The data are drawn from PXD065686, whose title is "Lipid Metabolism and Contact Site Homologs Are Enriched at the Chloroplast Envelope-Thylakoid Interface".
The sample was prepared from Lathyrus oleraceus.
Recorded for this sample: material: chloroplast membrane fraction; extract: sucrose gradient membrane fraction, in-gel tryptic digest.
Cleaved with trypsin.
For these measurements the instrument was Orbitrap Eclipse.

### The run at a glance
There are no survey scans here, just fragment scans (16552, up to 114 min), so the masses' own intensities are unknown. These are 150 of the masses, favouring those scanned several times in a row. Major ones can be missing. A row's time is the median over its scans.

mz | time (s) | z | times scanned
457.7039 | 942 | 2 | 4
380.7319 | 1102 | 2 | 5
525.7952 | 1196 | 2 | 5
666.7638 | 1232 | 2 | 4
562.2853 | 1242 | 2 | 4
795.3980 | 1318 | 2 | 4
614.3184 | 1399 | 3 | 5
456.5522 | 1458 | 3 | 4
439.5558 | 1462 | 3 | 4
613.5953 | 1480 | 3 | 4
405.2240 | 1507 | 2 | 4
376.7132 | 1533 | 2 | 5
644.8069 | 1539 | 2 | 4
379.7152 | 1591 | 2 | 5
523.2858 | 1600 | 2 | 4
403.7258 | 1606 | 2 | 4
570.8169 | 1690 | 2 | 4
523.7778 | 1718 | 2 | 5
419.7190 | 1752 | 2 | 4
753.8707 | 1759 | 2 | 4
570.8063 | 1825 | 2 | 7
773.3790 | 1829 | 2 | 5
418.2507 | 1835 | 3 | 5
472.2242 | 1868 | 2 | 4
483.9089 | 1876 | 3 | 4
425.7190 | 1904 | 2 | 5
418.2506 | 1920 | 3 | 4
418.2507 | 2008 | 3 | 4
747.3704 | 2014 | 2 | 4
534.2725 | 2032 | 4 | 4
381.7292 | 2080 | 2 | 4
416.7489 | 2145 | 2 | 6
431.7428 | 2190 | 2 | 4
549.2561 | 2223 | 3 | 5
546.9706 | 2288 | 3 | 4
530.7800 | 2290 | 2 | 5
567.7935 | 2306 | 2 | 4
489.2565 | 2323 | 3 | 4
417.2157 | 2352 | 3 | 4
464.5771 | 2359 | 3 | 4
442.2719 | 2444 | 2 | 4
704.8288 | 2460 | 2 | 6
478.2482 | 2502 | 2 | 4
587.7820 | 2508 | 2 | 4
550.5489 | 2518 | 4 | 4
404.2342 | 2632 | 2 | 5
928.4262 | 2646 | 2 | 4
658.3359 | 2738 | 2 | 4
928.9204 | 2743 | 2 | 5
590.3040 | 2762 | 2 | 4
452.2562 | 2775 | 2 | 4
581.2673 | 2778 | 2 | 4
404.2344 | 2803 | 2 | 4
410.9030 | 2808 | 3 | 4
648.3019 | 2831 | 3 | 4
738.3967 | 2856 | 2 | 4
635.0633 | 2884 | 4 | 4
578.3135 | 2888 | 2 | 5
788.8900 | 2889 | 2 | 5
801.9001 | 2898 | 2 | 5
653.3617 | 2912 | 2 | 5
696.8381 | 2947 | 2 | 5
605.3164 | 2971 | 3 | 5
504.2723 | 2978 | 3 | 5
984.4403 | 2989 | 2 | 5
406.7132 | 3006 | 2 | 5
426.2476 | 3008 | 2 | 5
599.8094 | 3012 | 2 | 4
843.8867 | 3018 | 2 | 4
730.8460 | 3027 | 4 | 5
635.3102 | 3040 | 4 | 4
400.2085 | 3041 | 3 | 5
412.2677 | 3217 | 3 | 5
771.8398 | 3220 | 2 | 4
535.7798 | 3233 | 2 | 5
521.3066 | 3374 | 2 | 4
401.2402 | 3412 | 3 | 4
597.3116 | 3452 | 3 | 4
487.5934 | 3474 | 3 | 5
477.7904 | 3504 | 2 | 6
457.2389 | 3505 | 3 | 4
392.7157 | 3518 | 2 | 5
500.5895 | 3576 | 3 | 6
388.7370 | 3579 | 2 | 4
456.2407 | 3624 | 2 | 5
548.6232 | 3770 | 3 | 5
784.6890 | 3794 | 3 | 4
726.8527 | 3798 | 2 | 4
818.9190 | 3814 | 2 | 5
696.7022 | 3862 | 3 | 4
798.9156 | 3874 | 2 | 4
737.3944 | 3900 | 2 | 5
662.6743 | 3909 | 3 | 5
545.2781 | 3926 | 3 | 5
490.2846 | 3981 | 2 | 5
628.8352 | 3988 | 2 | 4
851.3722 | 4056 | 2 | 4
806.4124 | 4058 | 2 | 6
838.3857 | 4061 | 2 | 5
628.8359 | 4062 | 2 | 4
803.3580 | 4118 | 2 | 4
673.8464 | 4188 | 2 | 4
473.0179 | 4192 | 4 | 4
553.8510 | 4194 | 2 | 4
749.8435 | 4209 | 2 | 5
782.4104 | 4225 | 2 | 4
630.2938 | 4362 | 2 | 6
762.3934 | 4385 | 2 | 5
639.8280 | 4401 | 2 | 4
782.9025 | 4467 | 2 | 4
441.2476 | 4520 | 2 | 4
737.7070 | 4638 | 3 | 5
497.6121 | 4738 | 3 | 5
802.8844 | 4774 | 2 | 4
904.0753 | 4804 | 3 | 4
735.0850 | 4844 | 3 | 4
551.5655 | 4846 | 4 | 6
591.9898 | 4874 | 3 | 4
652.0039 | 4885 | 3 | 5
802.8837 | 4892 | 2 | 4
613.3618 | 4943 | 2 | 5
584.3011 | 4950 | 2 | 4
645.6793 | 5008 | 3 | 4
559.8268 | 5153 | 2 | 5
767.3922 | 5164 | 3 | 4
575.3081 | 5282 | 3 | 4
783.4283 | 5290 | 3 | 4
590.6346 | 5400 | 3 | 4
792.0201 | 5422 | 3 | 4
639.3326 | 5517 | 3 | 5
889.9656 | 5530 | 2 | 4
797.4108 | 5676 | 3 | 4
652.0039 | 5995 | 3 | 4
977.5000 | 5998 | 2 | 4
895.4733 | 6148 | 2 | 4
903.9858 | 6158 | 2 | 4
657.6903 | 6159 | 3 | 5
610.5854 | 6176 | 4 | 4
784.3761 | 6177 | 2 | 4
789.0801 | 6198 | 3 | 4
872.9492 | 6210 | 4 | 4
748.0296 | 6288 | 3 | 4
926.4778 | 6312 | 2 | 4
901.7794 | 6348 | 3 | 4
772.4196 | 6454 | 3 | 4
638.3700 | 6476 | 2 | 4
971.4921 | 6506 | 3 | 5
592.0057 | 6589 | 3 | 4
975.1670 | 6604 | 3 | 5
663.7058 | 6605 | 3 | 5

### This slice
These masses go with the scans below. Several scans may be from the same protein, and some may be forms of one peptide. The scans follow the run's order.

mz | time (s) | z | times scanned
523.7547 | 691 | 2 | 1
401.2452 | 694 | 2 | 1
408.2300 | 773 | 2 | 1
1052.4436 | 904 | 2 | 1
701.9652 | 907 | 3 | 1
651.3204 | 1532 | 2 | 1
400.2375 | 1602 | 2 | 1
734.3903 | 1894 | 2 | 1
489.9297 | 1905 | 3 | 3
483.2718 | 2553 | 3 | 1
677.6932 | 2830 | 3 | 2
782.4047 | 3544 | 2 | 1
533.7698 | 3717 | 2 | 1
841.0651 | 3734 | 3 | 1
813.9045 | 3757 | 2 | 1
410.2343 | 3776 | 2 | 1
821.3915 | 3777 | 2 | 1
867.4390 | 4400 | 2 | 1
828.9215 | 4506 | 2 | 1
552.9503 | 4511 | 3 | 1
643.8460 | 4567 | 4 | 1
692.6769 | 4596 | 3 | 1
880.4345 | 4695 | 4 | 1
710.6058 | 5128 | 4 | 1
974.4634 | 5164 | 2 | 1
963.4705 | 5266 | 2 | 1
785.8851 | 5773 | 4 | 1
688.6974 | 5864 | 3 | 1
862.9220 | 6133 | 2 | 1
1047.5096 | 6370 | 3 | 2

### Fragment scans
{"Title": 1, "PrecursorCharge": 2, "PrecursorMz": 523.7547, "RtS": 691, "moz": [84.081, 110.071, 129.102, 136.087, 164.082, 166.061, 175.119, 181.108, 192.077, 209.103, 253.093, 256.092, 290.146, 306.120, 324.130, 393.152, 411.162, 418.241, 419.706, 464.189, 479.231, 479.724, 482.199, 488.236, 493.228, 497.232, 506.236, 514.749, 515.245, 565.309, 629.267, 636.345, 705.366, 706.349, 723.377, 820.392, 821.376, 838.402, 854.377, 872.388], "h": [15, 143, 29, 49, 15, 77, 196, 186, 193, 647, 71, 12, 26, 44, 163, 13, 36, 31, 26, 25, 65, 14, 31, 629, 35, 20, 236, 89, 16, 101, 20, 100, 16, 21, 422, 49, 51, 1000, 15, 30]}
Peaks accounted for:
| m/z | ion |
|---|---|
| 838.402 | y7 |
| 209.103 | b2 |
| 488.236 | y8++ |
| 723.377 | y6 |
| 175.119 | y1 |
| 181.108 | a2 |
| 324.130 | b3 |
| 110.071 | Imm-H |
| 565.309 | y4 |
| 636.345 | y5 |
| 514.749 | parent-H2O++ |
| 253.093 | int HD |
| 479.231 | y8-H2O++ |
| 821.376 | y7-NH3 |
| 820.392 | y7-H2O |
| 306.120 | b3-H2O |
| 411.162 | b4 |
| 418.241 | y3 |
| 482.199 | b5 |
| 872.388 | b8 |
| 419.706 | y7++ |
| 290.146 | y2 |
| 464.189 | b5-H2O |
| 706.349 | y6-NH3 |
| 629.267 | b6 |
| 705.366 | y6-H2O |
| 515.245 | parent-NH3++ |
| 854.377 | b8-H2O |
| 84.081 | Imm-K-NH3 |
| 479.724 | y8-NH3++ |
| 393.152 | b4-H2O |
Call: AHDSAFKDR [very strong]

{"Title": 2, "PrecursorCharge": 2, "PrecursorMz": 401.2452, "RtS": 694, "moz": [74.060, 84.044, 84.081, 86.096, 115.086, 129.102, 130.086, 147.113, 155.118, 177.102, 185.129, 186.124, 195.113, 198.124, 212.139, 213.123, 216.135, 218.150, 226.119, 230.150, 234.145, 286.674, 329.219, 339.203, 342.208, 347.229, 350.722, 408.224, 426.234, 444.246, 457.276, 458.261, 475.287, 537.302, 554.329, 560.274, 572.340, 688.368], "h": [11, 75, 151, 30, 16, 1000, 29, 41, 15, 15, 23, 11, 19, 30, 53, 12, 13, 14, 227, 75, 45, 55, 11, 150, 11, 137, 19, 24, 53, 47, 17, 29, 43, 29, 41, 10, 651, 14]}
Peaks accounted for:
| m/z | ion |
|---|---|
| 129.102 | y1-H2O |
| 572.340 | y5 |
| 226.119 | int PQ |
| 84.081 | Imm-K-NH3 |
| 339.203 | int PQL |
| 347.229 | y3 |
| 230.150 | b2 |
| 84.044 | Imm-Q-NH3 |
| 286.674 | y5++ |
| 212.139 | b2-H2O |
| 426.234 | int PQLS |
| 234.145 | y2 |
| 475.287 | y4 |
| 554.329 | y5-H2O |
| 147.113 | y1 |
| 198.124 | int PQ-CO |
| 86.096 | Imm-L/I |
| 458.261 | y4-NH3 |
| 130.086 | y1-NH3 |
| 350.722 | y6++ |
| 457.276 | y4-H2O |
| 216.135 | y2-H2O |
| 213.123 | b2-NH3 |
| 74.060 | a1 |
| 329.219 | y3-H2O |
| 342.208 | y6-NH3++ |
Call: TKPQLSK [very strong]

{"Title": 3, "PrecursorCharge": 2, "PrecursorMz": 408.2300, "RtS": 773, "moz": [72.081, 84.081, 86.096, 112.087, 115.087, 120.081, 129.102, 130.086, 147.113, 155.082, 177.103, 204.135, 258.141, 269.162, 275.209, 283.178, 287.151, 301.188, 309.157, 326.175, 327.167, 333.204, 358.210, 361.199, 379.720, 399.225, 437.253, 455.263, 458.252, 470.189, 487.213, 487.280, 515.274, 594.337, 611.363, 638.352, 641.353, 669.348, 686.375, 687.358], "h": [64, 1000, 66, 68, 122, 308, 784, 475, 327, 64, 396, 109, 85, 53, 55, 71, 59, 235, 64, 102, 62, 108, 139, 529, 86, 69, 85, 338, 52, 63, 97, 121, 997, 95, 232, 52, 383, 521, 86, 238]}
Peaks accounted for:
| m/z | ion |
|---|---|
| 84.081 | Imm-K-NH3 |
| 515.274 | b5 |
| 129.102 | y1-H2O |
| 361.199 | b3 |
| 669.348 | b7 |
| 130.086 | y1-NH3 |
| 177.103 | a2 |
| 641.353 | a7 |
| 455.263 | y5 |
| 147.113 | y1 |
| 120.081 | Imm-F |
| 301.188 | y3 |
| 611.363 | y6 |
| 358.210 | y4 |
| 487.280 | a5 |
| 204.135 | y2 |
| 333.204 | a3 |
| 326.175 | b7-H2O++ |
| 594.337 | y6-NH3 |
| 379.720 | y7++ |
| 258.141 | b5++ |
| 283.178 | y3-H2O |
| 399.225 | parent-H2O++ |
| 112.087 | Imm-R-NH3 |
| 309.157 | int PGPG |
| 155.082 | int PG |
| 458.252 | b4 |
Call: GFRPGPGK [very strong]

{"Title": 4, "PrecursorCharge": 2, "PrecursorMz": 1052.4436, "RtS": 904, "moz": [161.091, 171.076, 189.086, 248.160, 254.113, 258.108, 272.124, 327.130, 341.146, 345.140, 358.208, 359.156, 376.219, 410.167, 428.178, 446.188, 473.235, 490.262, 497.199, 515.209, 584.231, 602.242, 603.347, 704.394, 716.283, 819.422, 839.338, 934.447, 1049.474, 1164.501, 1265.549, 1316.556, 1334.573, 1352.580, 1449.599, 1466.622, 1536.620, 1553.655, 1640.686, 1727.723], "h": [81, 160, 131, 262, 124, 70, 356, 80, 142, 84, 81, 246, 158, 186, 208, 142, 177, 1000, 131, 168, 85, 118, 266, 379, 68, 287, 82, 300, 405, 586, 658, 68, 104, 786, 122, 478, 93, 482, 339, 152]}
Peaks accounted for:
| m/z | ion |
|---|---|
| 490.262 | y4 |
| 1352.580 | y12 |
| 1265.549 | y11 |
| 1164.501 | y10 |
| 1553.655 | y14 |
| 1466.622 | y13 |
| 1049.474 | y9 |
| 704.394 | y6 |
| 272.124 | b3-H2O |
| 1640.686 | y15 |
| 934.447 | y8 |
| 819.422 | y7 |
| 603.347 | y5 |
| 248.160 | y2 |
| 359.156 | b4-H2O |
| 473.235 | y4-NH3 |
| 171.076 | b2-H2O |
| 376.219 | y3 |
| 1727.723 | y16 |
| 446.188 | b5-H2O |
| 189.086 | b2 |
| 1449.599 | y13-NH3 |
| 1334.573 | y12-H2O |
| 1536.620 | y14-NH3 |
| 839.338 | b9 |
| 358.208 | y3-H2O |
| 161.091 | a2 |
Call: STTSSSSNSTDDDDTINQTK [very strong]

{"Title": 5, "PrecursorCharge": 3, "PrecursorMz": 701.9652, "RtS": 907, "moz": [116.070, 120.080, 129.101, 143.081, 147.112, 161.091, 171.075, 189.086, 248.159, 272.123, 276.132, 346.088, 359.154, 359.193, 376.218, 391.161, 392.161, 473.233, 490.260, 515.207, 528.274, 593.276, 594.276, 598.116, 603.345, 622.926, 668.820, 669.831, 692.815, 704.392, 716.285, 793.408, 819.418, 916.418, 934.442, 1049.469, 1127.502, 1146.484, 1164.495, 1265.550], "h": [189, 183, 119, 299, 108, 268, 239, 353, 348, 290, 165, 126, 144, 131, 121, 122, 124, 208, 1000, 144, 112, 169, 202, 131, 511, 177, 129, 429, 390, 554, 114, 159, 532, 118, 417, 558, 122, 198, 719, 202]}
The same neutral mass as scan 4, in a different charge state and at about the same time. Recurring here: scan 4's y4, y5, y6, y7, y8, y9, y10 and y11.
Peaks accounted for:
| m/z | ion |
|---|---|
| 490.260 | y4 |
| 1164.495 | y10 |
| 1049.469 | y9 |
| 704.392 | y6 |
| 819.418 | y7 |
| 603.345 | y5 |
| 934.442 | y8 |
| 189.086 | b2 |
| 248.159 | y2 |
| 272.123 | b3-H2O |
| 161.091 | a2 |
| 171.075 | b2-H2O |
| 473.233 | y4-NH3 |
| 1265.550 | y11 |
| 1146.484 | y10-H2O |
| 116.070 | y2-NH3++ |
| 359.154 | b4-H2O |
| 359.193 | y3-NH3 |
| 346.088 | int DDD |
| 376.218 | y3 |
| 129.101 | y1-H2O |
| 147.112 | y1 |
Call: STTSSSSNSTDDDDTINQTK [very strong]

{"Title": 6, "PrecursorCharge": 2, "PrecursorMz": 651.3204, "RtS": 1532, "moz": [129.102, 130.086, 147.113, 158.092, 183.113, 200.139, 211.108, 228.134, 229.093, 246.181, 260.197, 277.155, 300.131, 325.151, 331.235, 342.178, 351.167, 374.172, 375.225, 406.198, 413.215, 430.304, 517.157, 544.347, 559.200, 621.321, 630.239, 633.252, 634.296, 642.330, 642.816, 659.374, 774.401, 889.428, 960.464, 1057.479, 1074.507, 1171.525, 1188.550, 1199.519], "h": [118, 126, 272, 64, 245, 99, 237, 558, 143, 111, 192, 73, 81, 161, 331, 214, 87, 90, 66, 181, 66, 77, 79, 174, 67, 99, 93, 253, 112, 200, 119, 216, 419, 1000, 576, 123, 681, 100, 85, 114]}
Peaks accounted for:
| m/z | ion |
|---|---|
| 889.428 | y8 |
| 1074.507 | y10 |
| 960.464 | y9 |
| 228.134 | b2 |
| 774.401 | y7 |
| 331.235 | y3 |
| 147.113 | y1 |
| 211.108 | b2-NH3 |
| 659.374 | y6 |
| 342.178 | b3 |
| 260.197 | y2 |
| 544.347 | y5 |
| 325.151 | b3-NH3 |
| 229.093 | int NN |
| 130.086 | y1-NH3 |
| 1057.479 | y10-NH3 |
| 129.102 | y1-H2O |
| 1171.525 | y11-NH3 |
| 200.139 | a2 |
| 1188.550 | y11 |
| 300.131 | int NNA |
| 430.304 | y4 |
| 413.215 | b4 |
Call: LNNADDDNVAIK [very strong]

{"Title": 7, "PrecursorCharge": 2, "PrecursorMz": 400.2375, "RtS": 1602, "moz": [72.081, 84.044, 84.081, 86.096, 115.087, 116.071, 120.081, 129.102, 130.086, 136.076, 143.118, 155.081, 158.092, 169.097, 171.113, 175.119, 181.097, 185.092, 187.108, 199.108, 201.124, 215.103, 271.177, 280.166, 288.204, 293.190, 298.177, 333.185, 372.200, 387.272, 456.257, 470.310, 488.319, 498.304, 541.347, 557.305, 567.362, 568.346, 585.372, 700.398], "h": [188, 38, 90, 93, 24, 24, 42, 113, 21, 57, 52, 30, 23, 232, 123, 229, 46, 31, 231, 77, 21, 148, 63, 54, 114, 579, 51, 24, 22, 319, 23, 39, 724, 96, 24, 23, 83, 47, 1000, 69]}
Peaks accounted for:
| m/z | ion |
|---|---|
| 585.372 | y5 |
| 488.319 | y4 |
| 293.190 | y5++ |
| 387.272 | y3 |
| 187.108 | a2 |
| 175.119 | y1 |
| 72.081 | Imm-V |
| 215.103 | b2 |
| 171.113 | int PT-CO |
| 288.204 | y2 |
| 86.096 | Imm-L/I |
| 567.362 | y5-H2O |
| 199.108 | int PT |
| 700.398 | y6 |
| 271.177 | y2-NH3 |
| 280.166 | int PTV-H2O |
| 298.177 | int PTV |
| 568.346 | y5-NH3 |
| 181.097 | int PT-H2O |
| 470.310 | y4-H2O |
| 158.092 | y1-NH3 |
| 201.124 | int TV |
Call: VDPTVIR [very strong]

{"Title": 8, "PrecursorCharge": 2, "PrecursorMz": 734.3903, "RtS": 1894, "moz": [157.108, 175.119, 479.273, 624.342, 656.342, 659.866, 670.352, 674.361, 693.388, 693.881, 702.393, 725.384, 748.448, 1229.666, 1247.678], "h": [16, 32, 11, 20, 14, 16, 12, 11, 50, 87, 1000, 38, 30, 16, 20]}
Peaks accounted for:
| m/z | ion |
|---|---|
| 702.393 | parent-CH4SO++ |
| 725.384 | parent-H2O++ |
| 175.119 | y1 |
| 624.342 | y11-CH4SO++ |
| 1247.678 | y11-CH4SO |
| 157.108 | y1-H2O |
| 1229.666 | b11-CH4SO |
| 656.342 | y11++ |
| 479.273 | b4 |
Call: RPPQPSIM(+15.99)QIER [strong]

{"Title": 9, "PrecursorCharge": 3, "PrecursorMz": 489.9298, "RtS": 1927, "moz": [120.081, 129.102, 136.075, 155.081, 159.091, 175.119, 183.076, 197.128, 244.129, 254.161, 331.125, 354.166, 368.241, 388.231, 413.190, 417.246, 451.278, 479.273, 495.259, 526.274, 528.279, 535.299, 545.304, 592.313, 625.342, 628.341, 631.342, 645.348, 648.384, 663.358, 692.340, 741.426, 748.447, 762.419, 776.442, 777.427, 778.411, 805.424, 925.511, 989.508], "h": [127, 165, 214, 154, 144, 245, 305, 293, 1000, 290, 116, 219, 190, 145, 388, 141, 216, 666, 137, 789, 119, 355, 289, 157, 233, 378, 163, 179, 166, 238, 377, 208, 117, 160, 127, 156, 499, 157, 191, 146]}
Peaks accounted for:
| m/z | ion |
|---|---|
| 526.274 | b9++ |
| 479.273 | b4 |
| 628.341 | y5-CH4SO |
| 692.340 | y5 |
| 254.161 | b2 |
| 545.304 | y4 |
| 175.119 | y1 |
| 663.358 | b6 |
| 451.278 | a4 |
| 741.426 | y6-CH4SO |
| 925.511 | y8-CH4SO |
| 645.348 | b6-H2O |
| 805.424 | y6 |
| 989.508 | y8 |
| 417.246 | y3 |
| 495.259 | y8++ |
| 776.442 | b7 |
| 528.279 | y4-NH3 |
| 748.447 | a7 |
Call: RPPQPSIM(+15.99)QIER [very strong]

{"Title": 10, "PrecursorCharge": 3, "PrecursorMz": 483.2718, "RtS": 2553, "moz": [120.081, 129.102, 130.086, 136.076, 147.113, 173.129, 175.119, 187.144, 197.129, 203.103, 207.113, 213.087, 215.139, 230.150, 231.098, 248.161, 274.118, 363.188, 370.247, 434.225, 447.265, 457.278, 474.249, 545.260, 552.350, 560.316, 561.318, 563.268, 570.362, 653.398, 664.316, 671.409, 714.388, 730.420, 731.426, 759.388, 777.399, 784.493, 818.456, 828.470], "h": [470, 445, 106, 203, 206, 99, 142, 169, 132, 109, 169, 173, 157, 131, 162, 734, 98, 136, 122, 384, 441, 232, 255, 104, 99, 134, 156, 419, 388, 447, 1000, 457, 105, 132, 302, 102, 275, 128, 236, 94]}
Peaks accounted for:
| m/z | ion |
|---|---|
| 664.316 | y6 |
| 248.161 | y2 |
| 120.081 | b2-H2O++ |
| 671.409 | b6 |
| 653.398 | b6-H2O |
| 129.102 | y1-H2O |
| 563.268 | y5 |
| 570.362 | b5 |
| 434.225 | y4 |
| 777.399 | y7 |
| 457.278 | b4 |
| 147.113 | y1 |
| 213.087 | int TE-H2O |
| 187.144 | int LT-CO |
| 231.098 | int TE |
| 215.139 | int LT |
| 363.188 | y3 |
| 197.129 | int LT-H2O |
| 230.150 | y2-H2O |
| 784.493 | b7 |
| 370.247 | b3 |
| 203.103 | int TE-CO |
| 130.086 | y1-NH3 |
| 545.260 | y5-H2O |
| 759.388 | y7-H2O |
| 552.350 | b5-H2O |
Call: KQLSLTLTEADTK [very strong]

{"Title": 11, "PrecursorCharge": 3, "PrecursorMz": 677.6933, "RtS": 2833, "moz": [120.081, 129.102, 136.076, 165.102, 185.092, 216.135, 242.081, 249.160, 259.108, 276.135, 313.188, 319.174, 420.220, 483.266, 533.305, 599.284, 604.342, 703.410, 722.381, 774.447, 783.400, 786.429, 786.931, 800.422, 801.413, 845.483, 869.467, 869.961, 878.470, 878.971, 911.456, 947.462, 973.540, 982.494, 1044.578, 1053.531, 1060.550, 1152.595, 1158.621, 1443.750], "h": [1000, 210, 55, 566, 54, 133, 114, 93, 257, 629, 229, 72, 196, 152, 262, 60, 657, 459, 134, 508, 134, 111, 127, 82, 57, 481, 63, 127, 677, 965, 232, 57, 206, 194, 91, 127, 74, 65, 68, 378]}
Peaks accounted for:
| m/z | ion |
|---|---|
| 120.081 | Imm-F |
| 878.971 | y18++ 13C |
| 878.470 | y18++ |
| 604.342 | y6 |
| 276.135 | b2 |
| 774.447 | y8 |
| 845.483 | y9 |
| 703.410 | y7 |
| 1443.750 | y15 |
| 533.305 | y5 |
| 259.108 | b2-NH3 |
| 313.188 | int PSK |
| 973.540 | y10 |
| 420.220 | y4 |
| 722.381 | y15++ |
| 216.135 | int SK |
| 786.931 | y16++ 13C |
| 869.961 | y18-NH3++ |
| 786.429 | y16++ |
| 1044.578 | y11 |
| 319.174 | y3 |
| 1158.621 | y12 |
| 869.467 | y18-H2O++ |
| 185.092 | int PS |
Call: FQPSKPSTNAQAAVALTSGR [very strong]

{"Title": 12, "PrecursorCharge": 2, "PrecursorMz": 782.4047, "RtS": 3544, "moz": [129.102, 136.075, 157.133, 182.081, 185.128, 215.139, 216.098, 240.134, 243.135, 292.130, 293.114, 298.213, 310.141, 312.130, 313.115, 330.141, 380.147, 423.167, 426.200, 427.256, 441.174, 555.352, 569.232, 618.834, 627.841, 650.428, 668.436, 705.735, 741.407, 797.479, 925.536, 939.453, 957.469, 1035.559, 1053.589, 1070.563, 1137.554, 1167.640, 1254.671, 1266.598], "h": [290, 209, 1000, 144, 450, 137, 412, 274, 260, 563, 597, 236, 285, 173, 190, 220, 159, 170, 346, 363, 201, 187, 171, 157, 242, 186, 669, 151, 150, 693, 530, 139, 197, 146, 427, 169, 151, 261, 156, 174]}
Peaks accounted for:
| m/z | ion |
|---|---|
| 157.133 | a2 |
| 797.479 | b7 |
| 668.436 | b6 |
| 293.114 | y2-NH3 |
| 292.130 | y2-H2O |
| 925.536 | b8 |
| 185.128 | b2 |
| 1053.589 | b9 |
| 216.098 | int SQ |
| 427.256 | b4 |
| 310.141 | y2 |
| 1167.640 | b10 |
| 243.135 | int IE |
| 627.841 | b11++ |
| 298.213 | b3 |
| 330.141 | int QNS |
| 136.075 | Imm-Y |
| 555.352 | b5 |
| 650.428 | b6-H2O |
| 1266.598 | y10 |
| 312.130 | int QNS-H2O |
| 380.147 | y3-NH3 |
| 618.834 | b11-H2O++ |
| 1254.671 | b11 |
| 1137.554 | y9 |
| 182.081 | y1 |
| 215.139 | int IE-CO |
Call: ALIEKLEQQNSQY [very strong]

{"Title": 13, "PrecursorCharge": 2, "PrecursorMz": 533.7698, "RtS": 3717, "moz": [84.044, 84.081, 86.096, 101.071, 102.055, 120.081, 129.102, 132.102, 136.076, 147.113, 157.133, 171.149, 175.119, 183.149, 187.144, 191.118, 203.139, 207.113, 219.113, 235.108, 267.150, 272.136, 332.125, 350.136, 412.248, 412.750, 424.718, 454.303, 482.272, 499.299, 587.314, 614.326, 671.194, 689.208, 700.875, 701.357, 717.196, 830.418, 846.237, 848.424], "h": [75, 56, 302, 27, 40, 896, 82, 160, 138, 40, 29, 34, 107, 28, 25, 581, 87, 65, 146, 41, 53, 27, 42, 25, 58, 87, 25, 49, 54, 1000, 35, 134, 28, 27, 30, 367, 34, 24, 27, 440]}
Peaks accounted for:
| m/z | ion |
|---|---|
| 499.299 | y4 |
| 120.081 | Imm-F |
| 191.118 | a2 |
| 848.424 | y7 |
| 701.357 | y6 |
| 86.096 | Imm-L/I |
| 219.113 | b2 |
| 614.326 | y5 |
| 175.119 | y1 |
| 207.113 | int FS-CO |
| 482.272 | y4-NH3 |
| 332.125 | int FSD-H2O |
| 235.108 | int FS |
| 272.136 | y2-NH3 |
| 424.718 | y7++ |
| 350.136 | int FSD |
| 830.418 | y7-H2O |
Call: AFFSDPINR [very strong]

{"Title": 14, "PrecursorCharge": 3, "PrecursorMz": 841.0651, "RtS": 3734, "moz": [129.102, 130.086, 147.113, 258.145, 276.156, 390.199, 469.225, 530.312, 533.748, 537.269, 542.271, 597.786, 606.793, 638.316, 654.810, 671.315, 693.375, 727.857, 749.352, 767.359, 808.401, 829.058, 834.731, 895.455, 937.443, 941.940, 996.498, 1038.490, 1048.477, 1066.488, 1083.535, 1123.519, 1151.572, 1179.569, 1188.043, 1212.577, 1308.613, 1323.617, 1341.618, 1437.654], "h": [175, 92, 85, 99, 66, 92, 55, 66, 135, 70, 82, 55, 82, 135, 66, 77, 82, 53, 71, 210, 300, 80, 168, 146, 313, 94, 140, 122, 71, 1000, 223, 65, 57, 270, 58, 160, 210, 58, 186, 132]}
Peaks accounted for: no ion series assigned
Call: none found
Seems to contain ions of: RPIYYDEEIEESTKETFNEK/3 at m/z 840.73, with y1 147.113, y2 276.156, y3 390.199, b4 530.312, y4 537.269, y5 638.316, b5 693.375, y6 767.359, b6 808.401, y7 895.455, b7 937.443, y8 996.498, b8 1066.488, y9 1083.535, b9 1179.569, y10 1212.577, b10 1308.613, y11 1341.618, b11 1437.654

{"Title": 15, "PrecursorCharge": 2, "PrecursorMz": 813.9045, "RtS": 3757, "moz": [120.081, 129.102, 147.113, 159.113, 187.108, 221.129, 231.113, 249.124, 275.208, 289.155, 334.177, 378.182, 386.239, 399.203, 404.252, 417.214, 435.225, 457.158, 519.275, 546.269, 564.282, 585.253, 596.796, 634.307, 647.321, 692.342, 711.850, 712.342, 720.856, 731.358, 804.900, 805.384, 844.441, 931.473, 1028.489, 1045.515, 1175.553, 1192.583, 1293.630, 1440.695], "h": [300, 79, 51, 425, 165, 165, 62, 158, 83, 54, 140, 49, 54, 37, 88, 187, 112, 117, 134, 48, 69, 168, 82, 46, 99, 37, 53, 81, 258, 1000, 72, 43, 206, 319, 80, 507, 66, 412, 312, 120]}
Peaks accounted for:
| m/z | ion |
|---|---|
| 731.358 | y6 |
| 1045.515 | y9 |
| 159.113 | a2 |
| 1192.583 | y10 |
| 931.473 | y8 |
| 1293.630 | y11 |
| 120.081 | Imm-F |
| 720.856 | y12++ |
| 844.441 | y7 |
| 417.214 | b4-H2O |
| 585.253 | int PDDEK |
| 187.108 | b2 |
| 221.129 | int FT-CO |
| 249.124 | int FT |
| 334.177 | b3 |
| 519.275 | y4 |
| 1440.695 | y12 |
| 457.158 | int PDDE |
| 435.225 | b4 |
| 647.321 | y11++ |
| 404.252 | y3 |
| 275.208 | y2 |
| 596.796 | y10++ |
| 712.342 | y12-NH3++ |
| 1028.489 | y9-NH3 |
| 129.102 | y1-H2O |
| 804.900 | parent-H2O++ |
| 564.282 | b5-H2O |
| 1175.553 | y10-NH3 |
| 231.113 | int FT-H2O |
| 386.239 | y3-H2O |
| 711.850 | y12-H2O++ |
| 147.113 | y1 |
| 634.307 | y5 |
| 805.384 | parent-NH3++ |
Call: SVFTFNSLPDDEKK [very strong]

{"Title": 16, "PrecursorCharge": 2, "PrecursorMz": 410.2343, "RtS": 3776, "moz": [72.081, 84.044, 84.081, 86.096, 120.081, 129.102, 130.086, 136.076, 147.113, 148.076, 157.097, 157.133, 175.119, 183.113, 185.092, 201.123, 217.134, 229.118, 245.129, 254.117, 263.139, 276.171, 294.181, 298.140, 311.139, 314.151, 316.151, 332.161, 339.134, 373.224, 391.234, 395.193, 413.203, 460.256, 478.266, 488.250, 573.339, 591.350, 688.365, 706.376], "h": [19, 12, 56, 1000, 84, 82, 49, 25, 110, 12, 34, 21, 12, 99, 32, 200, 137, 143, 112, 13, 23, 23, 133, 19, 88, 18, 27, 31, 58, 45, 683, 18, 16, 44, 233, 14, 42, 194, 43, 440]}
Peaks accounted for:
| m/z | ion |
|---|---|
| 86.096 | Imm-L/I |
| 391.234 | y3 |
| 706.376 | y6 |
| 478.266 | y4 |
| 201.123 | a2 |
| 591.350 | y5 |
| 229.118 | b2 |
| 217.134 | int PF-CO |
| 294.181 | y2 |
| 245.129 | int PF |
| 147.113 | y1 |
| 120.081 | Imm-F |
| 129.102 | y1-H2O |
| 84.081 | Imm-K-NH3 |
| 130.086 | y1-NH3 |
| 373.224 | y3-H2O |
| 460.256 | y4-H2O |
| 688.365 | y6-H2O |
| 573.339 | y5-H2O |
| 157.097 | int SP-CO |
| 185.092 | int SP |
| 332.161 | int SPF |
| 316.151 | int DLS |
| 276.171 | y2-H2O |
| 298.140 | int DLS-H2O |
| 314.151 | int SPF-H2O |
| 413.203 | int DLSP |
Call: IDLSPFK [very strong]

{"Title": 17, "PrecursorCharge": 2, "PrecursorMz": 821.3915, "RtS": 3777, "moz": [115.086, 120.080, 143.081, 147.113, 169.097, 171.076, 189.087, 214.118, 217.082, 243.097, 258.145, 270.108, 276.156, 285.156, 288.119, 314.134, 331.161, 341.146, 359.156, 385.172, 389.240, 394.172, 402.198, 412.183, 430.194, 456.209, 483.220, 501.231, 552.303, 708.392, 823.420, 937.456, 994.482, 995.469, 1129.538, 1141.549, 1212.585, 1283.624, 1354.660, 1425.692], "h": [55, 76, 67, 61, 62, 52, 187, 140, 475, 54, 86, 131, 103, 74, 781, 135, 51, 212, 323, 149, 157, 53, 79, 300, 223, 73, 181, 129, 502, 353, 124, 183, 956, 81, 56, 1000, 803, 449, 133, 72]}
Peaks accounted for:
| m/z | ion |
|---|---|
| 1141.549 | y10 |
| 994.482 | y9 |
| 1212.585 | y11 |
| 288.119 | b3 |
| 552.303 | y4 |
| 217.082 | b2 |
| 1283.624 | y12 |
| 708.392 | y6 |
| 359.156 | b4 |
| 412.183 | b5-H2O |
| 430.194 | b5 |
| 341.146 | b4-H2O |
| 189.087 | a2 |
| 937.456 | y8 |
| 483.220 | b6-H2O |
| 389.240 | y3 |
| 214.118 | int AAA |
| 1354.660 | y13 |
| 270.108 | b3-H2O |
| 501.231 | b6 |
| 823.420 | y7 |
| 276.156 | y2 |
| 258.145 | y2-H2O |
| 402.198 | a5 |
| 120.080 | Imm-F |
| 285.156 | int AAAA |
| 1425.692 | y14 |
| 143.081 | int AA |
| 147.113 | y1 |
| 115.086 | int AA-CO |
| 331.161 | a4 |
Call: SEAAAAFGNDGVYLEK [very strong]

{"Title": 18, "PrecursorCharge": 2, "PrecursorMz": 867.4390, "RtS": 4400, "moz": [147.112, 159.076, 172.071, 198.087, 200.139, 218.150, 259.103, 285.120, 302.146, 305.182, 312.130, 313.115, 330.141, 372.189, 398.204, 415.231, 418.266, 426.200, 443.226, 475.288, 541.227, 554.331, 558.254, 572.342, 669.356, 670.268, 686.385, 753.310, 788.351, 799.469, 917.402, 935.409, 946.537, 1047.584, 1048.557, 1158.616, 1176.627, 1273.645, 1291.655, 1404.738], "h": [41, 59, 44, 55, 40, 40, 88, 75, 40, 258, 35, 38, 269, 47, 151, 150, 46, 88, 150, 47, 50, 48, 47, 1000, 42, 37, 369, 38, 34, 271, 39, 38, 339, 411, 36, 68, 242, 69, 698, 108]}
Peaks accounted for:
| m/z | ion |
|---|---|
| 572.342 | y6 |
| 1291.655 | y12 |
| 1047.584 | y10 |
| 686.385 | y7 |
| 946.537 | y9 |
| 799.469 | y8 |
| 330.141 | b4 |
| 305.182 | y3 |
| 1176.627 | y11 |
| 443.226 | b5 |
| 415.231 | a5 |
| 1404.738 | y13 |
| 426.200 | b5-NH3 |
| 259.103 | int SGN |
| 1273.645 | y12-H2O |
| 1158.616 | y11-H2O |
| 159.076 | b2 |
| 198.087 | b3-H2O |
| 541.227 | b6-NH3 |
| 554.331 | y6-H2O |
| 475.288 | y5 |
| 372.189 | int SGNI |
| 558.254 | b6 |
| 418.266 | y4 |
| 172.071 | int GN |
| 669.356 | y7-NH3 |
| 147.112 | y1 |
| 200.139 | y2-H2O |
| 302.146 | a4 |
| 218.150 | y2 |
| 917.402 | b9-H2O |
| 935.409 | b9 |
| 313.115 | b4-NH3 |
| 670.268 | b7-NH3 |
| 312.130 | b4-H2O |
Call: ASGNIDETFLNPGISAK [very strong]

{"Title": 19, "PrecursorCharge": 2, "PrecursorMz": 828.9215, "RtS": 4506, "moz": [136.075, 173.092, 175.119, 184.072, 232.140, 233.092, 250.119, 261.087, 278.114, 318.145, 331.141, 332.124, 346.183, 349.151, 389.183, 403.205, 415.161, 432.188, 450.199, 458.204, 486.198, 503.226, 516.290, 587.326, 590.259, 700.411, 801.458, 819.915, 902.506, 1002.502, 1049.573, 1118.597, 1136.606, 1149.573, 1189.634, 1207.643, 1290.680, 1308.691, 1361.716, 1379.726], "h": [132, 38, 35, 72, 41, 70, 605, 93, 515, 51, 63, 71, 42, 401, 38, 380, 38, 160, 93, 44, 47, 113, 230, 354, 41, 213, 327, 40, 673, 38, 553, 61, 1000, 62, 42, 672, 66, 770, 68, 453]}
Peaks accounted for:
| m/z | ion |
|---|---|
| 1136.606 | y11 |
| 1308.691 | y13 |
| 902.506 | y9 |
| 1207.643 | y12 |
| 250.119 | a2 |
| 1049.573 | y10 |
| 278.114 | b2 |
| 1379.726 | y14 |
| 349.151 | b3 |
| 403.205 | y4 |
| 587.326 | y6 |
| 801.458 | y8 |
| 516.290 | y5 |
| 700.411 | y7 |
| 432.188 | b4-H2O |
| 136.075 | Imm-Y |
| 503.226 | b5-H2O |
| 450.199 | b4 |
| 261.087 | b2-NH3 |
| 332.124 | b3-NH3 |
| 1361.716 | y14-H2O |
| 1290.680 | y13-H2O |
| 331.141 | b3-H2O |
| 1118.597 | y11-H2O |
| 346.183 | y3 |
| 1189.634 | y12-H2O |
| 590.259 | b6-H2O |
| 232.140 | y2 |
| 819.915 | parent-H2O++ |
| 173.092 | int AT |
| 175.119 | y1 |
Call: NYATASFTTLAIGNGR [very strong]

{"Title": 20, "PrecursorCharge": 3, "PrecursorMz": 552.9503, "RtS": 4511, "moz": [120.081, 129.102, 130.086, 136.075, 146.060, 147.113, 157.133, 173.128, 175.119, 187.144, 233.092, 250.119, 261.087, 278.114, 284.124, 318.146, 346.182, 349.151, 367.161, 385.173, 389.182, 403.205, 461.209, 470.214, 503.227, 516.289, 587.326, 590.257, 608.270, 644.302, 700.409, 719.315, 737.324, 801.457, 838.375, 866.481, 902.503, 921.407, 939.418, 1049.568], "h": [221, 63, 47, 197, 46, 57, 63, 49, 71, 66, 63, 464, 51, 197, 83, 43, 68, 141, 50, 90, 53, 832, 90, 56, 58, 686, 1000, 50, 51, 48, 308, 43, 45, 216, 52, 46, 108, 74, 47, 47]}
The same neutral mass as scan 19, at another charge and at about the same time. Recurring here: that scan's y3, y4, y5, y6, y7, y8, y9 and y10.
Peaks accounted for:
| m/z | ion |
|---|---|
| 587.326 | y6 |
| 403.205 | y4 |
| 516.289 | y5 |
| 250.119 | a2 |
| 700.409 | y7 |
| 120.081 | Imm-F |
| 801.457 | y8 |
| 278.114 | b2 |
| 136.075 | Imm-Y |
| 349.151 | b3 |
| 902.503 | y9 |
| 175.119 | y1 |
| 346.182 | y3 |
| 503.227 | b5-H2O |
| 838.375 | b8-H2O |
| 608.270 | b6 |
| 261.087 | b2-NH3 |
| 590.257 | b6-H2O |
| 1049.568 | y10 |
| 939.418 | b9-H2O |
| 737.324 | b7-H2O |
Call: NYATASFTTLAIGNGR [very strong]

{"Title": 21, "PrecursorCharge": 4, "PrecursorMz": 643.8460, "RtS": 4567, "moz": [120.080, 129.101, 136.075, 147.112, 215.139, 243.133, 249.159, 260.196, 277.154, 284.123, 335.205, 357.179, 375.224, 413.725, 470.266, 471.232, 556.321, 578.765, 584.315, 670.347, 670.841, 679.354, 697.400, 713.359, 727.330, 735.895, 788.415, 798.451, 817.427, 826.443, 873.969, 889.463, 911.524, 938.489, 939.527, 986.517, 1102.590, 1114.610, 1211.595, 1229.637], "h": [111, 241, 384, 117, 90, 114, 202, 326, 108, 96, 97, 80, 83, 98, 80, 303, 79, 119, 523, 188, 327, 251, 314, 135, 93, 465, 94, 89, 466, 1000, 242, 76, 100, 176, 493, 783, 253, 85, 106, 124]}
Peaks accounted for:
| m/z | ion |
|---|---|
| 826.443 | b7 |
| 986.517 | y9 |
| 584.315 | b5 |
| 939.527 | b8 |
| 817.427 | y14++ |
| 735.895 | y13++ |
| 136.075 | Imm-Y |
| 670.841 | y12-NH3++ |
| 260.196 | y2 |
| 697.400 | b6 |
| 471.232 | b4 |
| 1102.590 | b9 |
| 679.354 | y12++ |
| 873.969 | y15++ |
| 129.101 | y1-H2O |
| 249.159 | int LY-CO |
| 670.347 | y12-H2O++ |
| 938.489 | y16++ |
| 1229.637 | y11 |
| 147.112 | y1 |
| 243.133 | int EI |
| 277.154 | int LY |
| 413.725 | b7++ |
| 788.415 | y7 |
| 215.139 | int EI-CO |
| 798.451 | a7 |
| 1114.610 | y10 |
| 375.224 | y3 |
| 357.179 | int LQD |
| 470.266 | b8++ |
| 556.321 | a5 |
| 889.463 | y8 |
Call: GRQEILELYLQDKPTAENVDIK [very strong]

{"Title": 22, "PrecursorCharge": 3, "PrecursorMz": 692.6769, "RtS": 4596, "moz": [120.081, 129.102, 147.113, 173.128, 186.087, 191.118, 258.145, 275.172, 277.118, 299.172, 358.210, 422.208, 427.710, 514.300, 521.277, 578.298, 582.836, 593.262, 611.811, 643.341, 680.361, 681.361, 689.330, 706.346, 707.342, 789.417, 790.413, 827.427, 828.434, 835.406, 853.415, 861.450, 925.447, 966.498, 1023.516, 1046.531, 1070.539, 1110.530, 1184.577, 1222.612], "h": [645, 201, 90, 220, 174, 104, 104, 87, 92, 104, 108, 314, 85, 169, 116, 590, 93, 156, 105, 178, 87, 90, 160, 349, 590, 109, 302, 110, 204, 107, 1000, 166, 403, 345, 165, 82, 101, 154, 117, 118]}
Peaks accounted for:
| m/z | ion |
|---|---|
| 853.415 | b7 |
| 120.081 | Imm-F |
| 707.342 | y6 |
| 578.298 | y5 |
| 925.447 | y8 |
| 706.346 | b6 |
| 966.498 | b8 |
| 422.208 | y3 |
| 790.413 | y7-CH4SO |
| 129.102 | y1-H2O |
| 643.341 | y6-CH4SO |
| 186.087 | int GQ |
| 514.300 | y5-CH4SO |
| 861.450 | y8-CH4SO |
| 1023.516 | b9 |
| 593.262 | b5 |
| 1110.530 | y10 |
| 1222.612 | b11 |
| 521.277 | y4 |
| 789.417 | b7-CH4SO |
| 358.210 | y3-CH4SO |
| 835.406 | b7-H2O |
| 611.811 | b11++ |
| 299.172 | int LGQ |
| 258.145 | y2-NH3 |
| 277.118 | int FE |
| 147.113 | y1 |
| 275.172 | y2 |
| 427.710 | y7++ |
| 1046.531 | y10-CH4SO |
Call: KTTM(+15.99)DLFLGQAFEGVM(+15.99)QK [very strong]

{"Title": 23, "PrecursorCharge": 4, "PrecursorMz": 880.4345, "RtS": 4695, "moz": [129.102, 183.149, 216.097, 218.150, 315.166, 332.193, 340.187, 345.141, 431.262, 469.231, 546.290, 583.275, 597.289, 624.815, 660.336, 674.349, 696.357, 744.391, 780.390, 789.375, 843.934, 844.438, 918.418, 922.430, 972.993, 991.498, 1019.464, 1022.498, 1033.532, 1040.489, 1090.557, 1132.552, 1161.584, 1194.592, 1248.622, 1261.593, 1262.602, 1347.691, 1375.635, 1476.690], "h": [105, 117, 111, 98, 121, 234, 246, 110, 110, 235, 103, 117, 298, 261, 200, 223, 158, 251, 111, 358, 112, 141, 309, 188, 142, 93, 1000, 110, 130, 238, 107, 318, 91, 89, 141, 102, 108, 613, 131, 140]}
Peaks accounted for:
| m/z | ion |
|---|---|
| 1019.464 | y9 |
| 1347.691 | b14 |
| 789.375 | y7 |
| 1132.552 | y10 |
| 918.418 | y8 |
| 597.289 | int PLEEQ |
| 624.815 | b13++ |
| 340.187 | int PLE |
| 469.231 | int PLEE |
| 332.193 | y3 |
| 674.349 | b14++ |
| 660.336 | y6 |
| 696.357 | int PLEEQV |
| 1248.622 | b13 |
| 844.438 | b17++ 13C |
| 1476.690 | y13 |
| 1375.635 | y12 |
| 315.166 | b4 |
| 583.275 | int PEQEV |
| 843.934 | b17++ |
| 216.097 | int TN |
| 345.141 | int TNE |
| 431.262 | y4 |
| 1262.602 | y11 13C |
| 129.102 | y1-H2O |
| 546.290 | y5 |
| 1261.593 | y11 |
| 218.150 | y2 |
Call: VSAGPGPAKPEQEVPLEEQVTNEITEENDVNAK [very strong]

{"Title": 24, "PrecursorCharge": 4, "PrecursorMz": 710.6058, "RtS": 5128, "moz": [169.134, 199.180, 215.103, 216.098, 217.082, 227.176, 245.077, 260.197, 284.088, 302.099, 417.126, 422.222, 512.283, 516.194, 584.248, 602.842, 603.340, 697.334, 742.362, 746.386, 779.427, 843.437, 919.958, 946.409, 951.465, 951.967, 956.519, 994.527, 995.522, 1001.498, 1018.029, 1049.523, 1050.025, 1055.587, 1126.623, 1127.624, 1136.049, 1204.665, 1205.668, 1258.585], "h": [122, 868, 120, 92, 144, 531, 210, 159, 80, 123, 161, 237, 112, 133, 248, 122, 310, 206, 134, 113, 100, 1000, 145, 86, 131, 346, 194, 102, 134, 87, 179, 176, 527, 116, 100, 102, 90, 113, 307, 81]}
Peaks accounted for:
| m/z | ion |
|---|---|
| 843.437 | y7 |
| 199.180 | a2 |
| 227.176 | b2 |
| 584.248 | int PSFHD |
| 422.222 | y7++ |
| 245.077 | int DE |
| 697.334 | int PSFHDI |
| 956.519 | y8 |
| 1049.523 | y19++ |
| 417.126 | int DEGD |
| 260.197 | y2 |
| 217.082 | int DE-CO |
| 742.362 | b7 |
| 951.465 | y17++ |
| 302.099 | int DEG |
| 215.103 | int VD |
| 1055.587 | y9 |
| 746.386 | y6 |
| 512.283 | y4 |
| 1127.624 | y10 13C |
| 1126.623 | y10 |
| 284.088 | int DEG-H2O |
Call: LLVDEGDPVGYGDHM(+15.99)VAVLPSFHDIK [strong]

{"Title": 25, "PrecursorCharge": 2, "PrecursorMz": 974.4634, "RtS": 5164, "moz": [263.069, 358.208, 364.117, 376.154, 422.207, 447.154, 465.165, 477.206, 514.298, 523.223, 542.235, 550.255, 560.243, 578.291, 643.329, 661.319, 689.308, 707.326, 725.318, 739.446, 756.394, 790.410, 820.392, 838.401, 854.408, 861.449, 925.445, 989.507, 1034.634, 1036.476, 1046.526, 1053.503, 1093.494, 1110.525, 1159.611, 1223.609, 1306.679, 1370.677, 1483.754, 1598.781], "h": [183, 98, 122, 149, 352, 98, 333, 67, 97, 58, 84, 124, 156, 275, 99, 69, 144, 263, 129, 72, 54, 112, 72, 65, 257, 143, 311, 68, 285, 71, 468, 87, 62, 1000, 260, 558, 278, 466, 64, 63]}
Against scan 22, the neutral mass is about 128.10 Da lighter. Shared peaks include scan 22's y3, y5, y8 and y10. Moved by the same mass: scan 22's b5 to 465.165 (b4 here), b7 to 725.318 (b6 here), b8 to 838.401 (b7 here).
Peaks accounted for:
| m/z | ion |
|---|---|
| 1110.525 | y10 |
| 1223.609 | y11 |
| 1046.526 | y10-CH4SO |
| 1370.677 | y12 |
| 422.207 | y3 |
| 465.165 | b4 |
| 925.445 | y8 |
| 1306.679 | y12-CH4SO |
| 578.291 | y5 |
| 1159.611 | y11-CH4SO |
| 854.408 | y7 |
| 263.069 | int M(+15.99)D |
| 560.243 | b5-H2O |
| 376.154 | int M(+15.99)DL |
| 861.449 | y8-CH4SO |
| 725.318 | b6 |
| 364.117 | int TM(+15.99)D |
| 790.410 | y7-CH4SO |
| 358.208 | y3-CH4SO |
| 447.154 | b4-H2O |
| 514.298 | y5-CH4SO |
| 1053.503 | y9 |
| 820.392 | b7-H2O |
| 1036.476 | y9-NH3 |
| 661.319 | b6-CH4SO |
| 989.507 | y9-CH4SO |
| 838.401 | b7 |
| 1483.754 | y13 |
| 1598.781 | y14 |
| 1093.494 | y10-NH3 |
| 523.223 | int M(+15.99)DLF |
Call: TTM(+15.99)DLFLGQAFEGVM(+15.99)QK [very strong]

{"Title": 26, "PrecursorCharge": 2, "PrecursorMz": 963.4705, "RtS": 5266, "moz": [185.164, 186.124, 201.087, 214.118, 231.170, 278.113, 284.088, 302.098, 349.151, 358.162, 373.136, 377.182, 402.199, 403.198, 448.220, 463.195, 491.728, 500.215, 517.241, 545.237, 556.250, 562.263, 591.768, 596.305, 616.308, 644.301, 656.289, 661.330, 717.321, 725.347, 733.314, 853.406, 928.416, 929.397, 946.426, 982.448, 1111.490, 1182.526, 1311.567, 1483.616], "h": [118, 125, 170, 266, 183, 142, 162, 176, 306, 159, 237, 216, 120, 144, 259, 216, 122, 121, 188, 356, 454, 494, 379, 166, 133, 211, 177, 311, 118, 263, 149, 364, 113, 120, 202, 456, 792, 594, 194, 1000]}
Peaks accounted for:
| m/z | ion |
|---|---|
| 1483.616 | b13 |
| 1111.490 | b9 |
| 1182.526 | b10 |
| 982.448 | b8 |
| 853.406 | b7 |
| 725.347 | b6 |
| 373.136 | int AEGD |
| 1311.567 | b11 |
| 231.170 | y2 |
| 302.098 | int EGD |
| 596.305 | b5 |
| 284.088 | int EGD-H2O |
Call: LPEQQEQEEAEGDLVLV [strong]

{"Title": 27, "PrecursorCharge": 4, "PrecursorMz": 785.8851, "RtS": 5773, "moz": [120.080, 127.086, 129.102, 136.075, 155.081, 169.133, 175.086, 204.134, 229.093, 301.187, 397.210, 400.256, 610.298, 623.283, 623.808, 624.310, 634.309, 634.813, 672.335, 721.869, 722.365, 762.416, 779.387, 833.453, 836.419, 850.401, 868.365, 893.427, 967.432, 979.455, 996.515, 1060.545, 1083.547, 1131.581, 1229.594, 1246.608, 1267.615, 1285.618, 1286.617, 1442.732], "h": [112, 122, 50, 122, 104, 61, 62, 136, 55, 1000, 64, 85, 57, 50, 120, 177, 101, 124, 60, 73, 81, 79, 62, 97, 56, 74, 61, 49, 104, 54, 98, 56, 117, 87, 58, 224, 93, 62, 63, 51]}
Peaks accounted for:
| m/z | ion |
|---|---|
| 301.187 | y3 |
| 204.134 | y2 |
| 136.075 | Imm-Y |
| 127.086 | a2 |
| 1083.547 | y10 |
| 120.080 | Imm-F |
| 155.081 | b2 |
| 996.515 | y9 |
| 833.453 | y8 |
| 400.256 | y4 |
| 762.416 | y7 |
| 397.210 | b4 |
| 610.298 | int PVNNNA |
| 1060.545 | b10 |
| 229.093 | int NN |
| 129.102 | y1-H2O |
Call: GPLENLADHLSDPVNNNAWSYATNFVPGK [strong]

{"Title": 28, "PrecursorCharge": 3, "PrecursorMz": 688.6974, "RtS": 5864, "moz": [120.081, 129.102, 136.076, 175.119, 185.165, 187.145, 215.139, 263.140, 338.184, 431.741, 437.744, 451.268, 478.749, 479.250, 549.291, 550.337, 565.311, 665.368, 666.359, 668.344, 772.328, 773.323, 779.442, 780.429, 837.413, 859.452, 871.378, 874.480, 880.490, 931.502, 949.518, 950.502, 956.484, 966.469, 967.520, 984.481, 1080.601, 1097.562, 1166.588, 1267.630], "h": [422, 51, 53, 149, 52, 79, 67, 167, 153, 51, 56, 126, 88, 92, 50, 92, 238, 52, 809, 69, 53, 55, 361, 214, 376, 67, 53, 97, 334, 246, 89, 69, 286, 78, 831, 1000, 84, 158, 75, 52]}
Peaks accounted for:
| m/z | ion |
|---|---|
| 984.481 | b9 |
| 967.520 | y8 |
| 666.359 | y5 |
| 120.081 | Imm-F |
| 837.413 | b8 |
| 779.442 | y6 |
| 880.490 | y7 |
| 956.484 | a9 |
| 565.311 | y4 |
| 1097.562 | b10 |
| 338.184 | y2 |
| 175.119 | y1 |
| 451.268 | b4 |
| 550.337 | b5 |
| 949.518 | y8-H2O |
| 1080.601 | y9 |
| 187.145 | int TL-CO |
| 966.469 | b9-H2O |
| 1166.588 | b11-H2O |
| 950.502 | y8-NH3 |
| 215.139 | int TL |
| 136.076 | Imm-Y |
| 665.368 | b6 |
| 185.165 | a2 |
| 1267.630 | b12-H2O |
| 431.741 | y7-H2O++ |
| 549.291 | b10++ |
Call: LVTHVDDGFISTLTNLYR [very strong]

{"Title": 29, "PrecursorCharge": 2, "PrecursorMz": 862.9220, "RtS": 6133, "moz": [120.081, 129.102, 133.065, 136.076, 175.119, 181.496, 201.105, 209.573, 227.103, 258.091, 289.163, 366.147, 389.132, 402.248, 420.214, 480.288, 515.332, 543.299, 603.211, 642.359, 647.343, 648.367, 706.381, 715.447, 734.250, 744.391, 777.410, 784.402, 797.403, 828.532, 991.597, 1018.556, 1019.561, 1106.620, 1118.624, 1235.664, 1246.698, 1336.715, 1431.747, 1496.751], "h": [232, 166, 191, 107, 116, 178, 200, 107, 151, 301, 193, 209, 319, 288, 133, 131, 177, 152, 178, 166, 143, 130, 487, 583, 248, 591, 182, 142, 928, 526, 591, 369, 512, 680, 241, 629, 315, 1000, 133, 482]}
Peaks accounted for:
| m/z | ion |
|---|---|
| 1336.715 | y11 |
| 797.403 | y13++ |
| 1106.620 | y9 |
| 1235.664 | y10 |
| 991.597 | y8 |
| 715.447 | y6 |
| 828.532 | y7 |
| 1496.751 | y12 |
| 389.132 | b3 |
| 258.091 | int PC(+57.02) |
| 402.248 | y3 |
| 734.250 | b6 |
| 201.105 | a2 |
| 289.163 | y2 |
| 603.211 | int PC(+57.02)TED |
| 515.332 | y4 |
| 175.119 | y1 |
| 136.076 | Imm-Y |
Call: MPC(+57.02)TEDYLSLILNR [very strong]

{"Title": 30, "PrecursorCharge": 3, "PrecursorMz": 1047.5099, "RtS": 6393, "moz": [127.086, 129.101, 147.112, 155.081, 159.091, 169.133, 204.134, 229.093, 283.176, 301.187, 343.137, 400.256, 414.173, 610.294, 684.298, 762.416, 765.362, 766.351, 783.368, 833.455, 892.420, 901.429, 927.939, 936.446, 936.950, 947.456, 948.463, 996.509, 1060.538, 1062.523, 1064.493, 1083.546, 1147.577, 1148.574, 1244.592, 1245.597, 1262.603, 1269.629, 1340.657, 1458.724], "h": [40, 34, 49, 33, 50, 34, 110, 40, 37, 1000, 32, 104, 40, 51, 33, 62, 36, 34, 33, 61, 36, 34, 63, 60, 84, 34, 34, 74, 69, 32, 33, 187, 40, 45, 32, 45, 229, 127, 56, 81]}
The same neutral mass as scan 27, at another charge, but 10 min later. Recurring here: scan 27's b10, y2, y3, y4, y7, y8, y9 and y10.
Peaks accounted for:
| m/z | ion |
|---|---|
| 301.187 | y3 |
| 1262.603 | b12 |
| 1083.546 | y10 |
| 1269.629 | y11 |
| 204.134 | y2 |
| 400.256 | y4 |
| 936.950 | b18++ 13C |
| 1458.724 | b14 |
| 996.509 | y9 |
| 1060.538 | b10 |
| 927.939 | b18-NH3++ |
| 762.416 | y7 |
| 833.455 | y8 |
| 936.446 | b18++ |
| 1340.657 | y12 |
| 610.294 | int PVNNNA |
| 159.091 | Imm-W |
| 147.112 | y1 |
| 1148.574 | b11 13C |
| 1245.597 | b12-H2O 13C |
| 229.093 | int NN |
| 127.086 | a2 |
| 1147.577 | b11 |
| 414.173 | int NNNA |
| 283.176 | y3-H2O |
| 892.420 | b17-NH3++ |
| 129.101 | y1-H2O |
| 947.456 | b9 |
| 948.463 | b9 13C |
| 155.081 | b2 |
| 1064.493 | b20-NH3++ |
| 343.137 | int NNN |
| 1244.592 | b12-H2O |
Call: GPLENLADHLSDPVNNNAWSYATNFVPGK [very strong]

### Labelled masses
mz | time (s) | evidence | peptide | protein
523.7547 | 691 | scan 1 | AHDSAFKDR | PsbP C-terminal domain-containing protein (A0A9D4WJD8)
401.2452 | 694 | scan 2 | TKPQLSK | Uncharacterized protein (A0A9D4VKF0)
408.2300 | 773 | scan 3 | GFRPGPGK | Biotin carboxylase (A0A9D4VGS8)
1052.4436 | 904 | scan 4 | STTSSSSNSTDDDDTINQTK | Uncharacterized protein (A0A9D4ZRL5)
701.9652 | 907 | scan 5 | STTSSSSNSTDDDDTINQTK | Uncharacterized protein (A0A9D4ZRL5)
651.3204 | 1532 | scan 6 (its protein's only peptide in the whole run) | LNNADDDNVAIK | Uncharacterized protein (A0A9D4YF02) (rests on one peptide)
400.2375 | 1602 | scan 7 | VDPTVIR | acetylglutamate kinase (A0A9D5AD54)
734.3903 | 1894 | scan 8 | RPPQPSIM(+15.99)QIER | NAD(P)H dehydrogenase subunit CRR3, chloroplastic (A0A9D4W570)
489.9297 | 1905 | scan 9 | RPPQPSIM(+15.99)QIER | NAD(P)H dehydrogenase subunit CRR3, chloroplastic (A0A9D4W570)
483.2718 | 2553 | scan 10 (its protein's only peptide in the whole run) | KQLSLTLTEADTK | Uncharacterized protein (A0A9D4VHR2) (rests on one peptide)
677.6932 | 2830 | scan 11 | FQPSKPSTNAQAAVALTSGR | SLH domain-containing protein (A0A9D4YFH8)
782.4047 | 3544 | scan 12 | ALIEKLEQQNSQY | Uncharacterized protein (A0A9D5A9F7)
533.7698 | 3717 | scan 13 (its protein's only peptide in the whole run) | AFFSDPINR | CCHC-type domain-containing protein (A0A9D5APQ1) (rests on one peptide)
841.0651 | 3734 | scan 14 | not assigned | -
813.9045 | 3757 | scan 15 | SVFTFNSLPDDEKK | Uncharacterized protein (A0A9D5A9F7)
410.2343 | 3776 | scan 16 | IDLSPFK | Plastid lipid-associated protein/fibrillin conserved domain-containing protein (A0A9D5BNP7)
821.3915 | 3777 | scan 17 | SEAAAAFGNDGVYLEK | Biotin carboxylase (A0A9D4VGS8)
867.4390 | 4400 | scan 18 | ASGNIDETFLNPGISAK | ftsh11
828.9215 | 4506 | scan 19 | NYATASFTTLAIGNGR | PsbP C-terminal domain-containing protein (A0A9D4WJD8)
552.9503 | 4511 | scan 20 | NYATASFTTLAIGNGR | PsbP C-terminal domain-containing protein (A0A9D4WJD8)
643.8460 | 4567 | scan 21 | GRQEILELYLQDKPTAENVDIK | ftsh11
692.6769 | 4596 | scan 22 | KTTM(+15.99)DLFLGQAFEGVM(+15.99)QK | NAD(P)H dehydrogenase subunit CRR3, chloroplastic (A0A9D4W570)
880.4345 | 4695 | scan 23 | VSAGPGPAKPEQEVPLEEQVTNEITEENDVNAK | GrpE protein homolog (A0A9D4XVC0)
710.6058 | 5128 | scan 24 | LLVDEGDPVGYGDHM(+15.99)VAVLPSFHDIK | Lipoyl-binding domain-containing protein (A0A9D5ADS7)
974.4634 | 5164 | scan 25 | TTM(+15.99)DLFLGQAFEGVM(+15.99)QK | NAD(P)H dehydrogenase subunit CRR3, chloroplastic (A0A9D4W570)
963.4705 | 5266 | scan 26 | LPEQQEQEEAEGDLVLV | ftsh11
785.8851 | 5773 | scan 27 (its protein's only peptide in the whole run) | GPLENLADHLSDPVNNNAWSYATNFVPGK | CAB8 (rests on one peptide)
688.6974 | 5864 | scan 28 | LVTHVDDGFISTLTNLYR | Methyltransferase type 11 domain-containing protein (A0A9D4Y325)
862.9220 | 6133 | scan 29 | MPC(+57.02)TEDYLSLILNR | ALB of Bos taurus, a contaminant
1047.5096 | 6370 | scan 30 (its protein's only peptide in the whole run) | GPLENLADHLSDPVNNNAWSYATNFVPGK | CAB8 (rests on one peptide)

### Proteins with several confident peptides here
- Scans 1, 19 and 20: 2 peptides of PsbP C-terminal domain-containing protein (KIW84_066365, A0A9D4WJD8). These scans cover residues 109-117 and 187-202 of its 234 residues.
- Scans 3 and 17: 2 peptides of Biotin carboxylase (KIW84_070615, A0A9D4VGS8). These scans cover residues 258-273 and 419-426 of its 554 residues.
- Scans 8, 9, 22 and 25: 3 peptides of NAD(P)H dehydrogenase subunit CRR3, chloroplastic (KIW84_061244, A0A9D4W570). These scans cover residues 89-100 and 124-141 of its 204 residues.
- Scans 12 and 15: 2 peptides of Uncharacterized protein (KIW84_065278, A0A9D5A9F7). These scans cover residues 264-290 of its 290 residues.
- Scans 18, 21 and 26: 3 peptides of Ftsh-like protease (ftsh11, Q6A167). These scans cover residues 241-257, 510-531 and 770-786 of its 786 residues.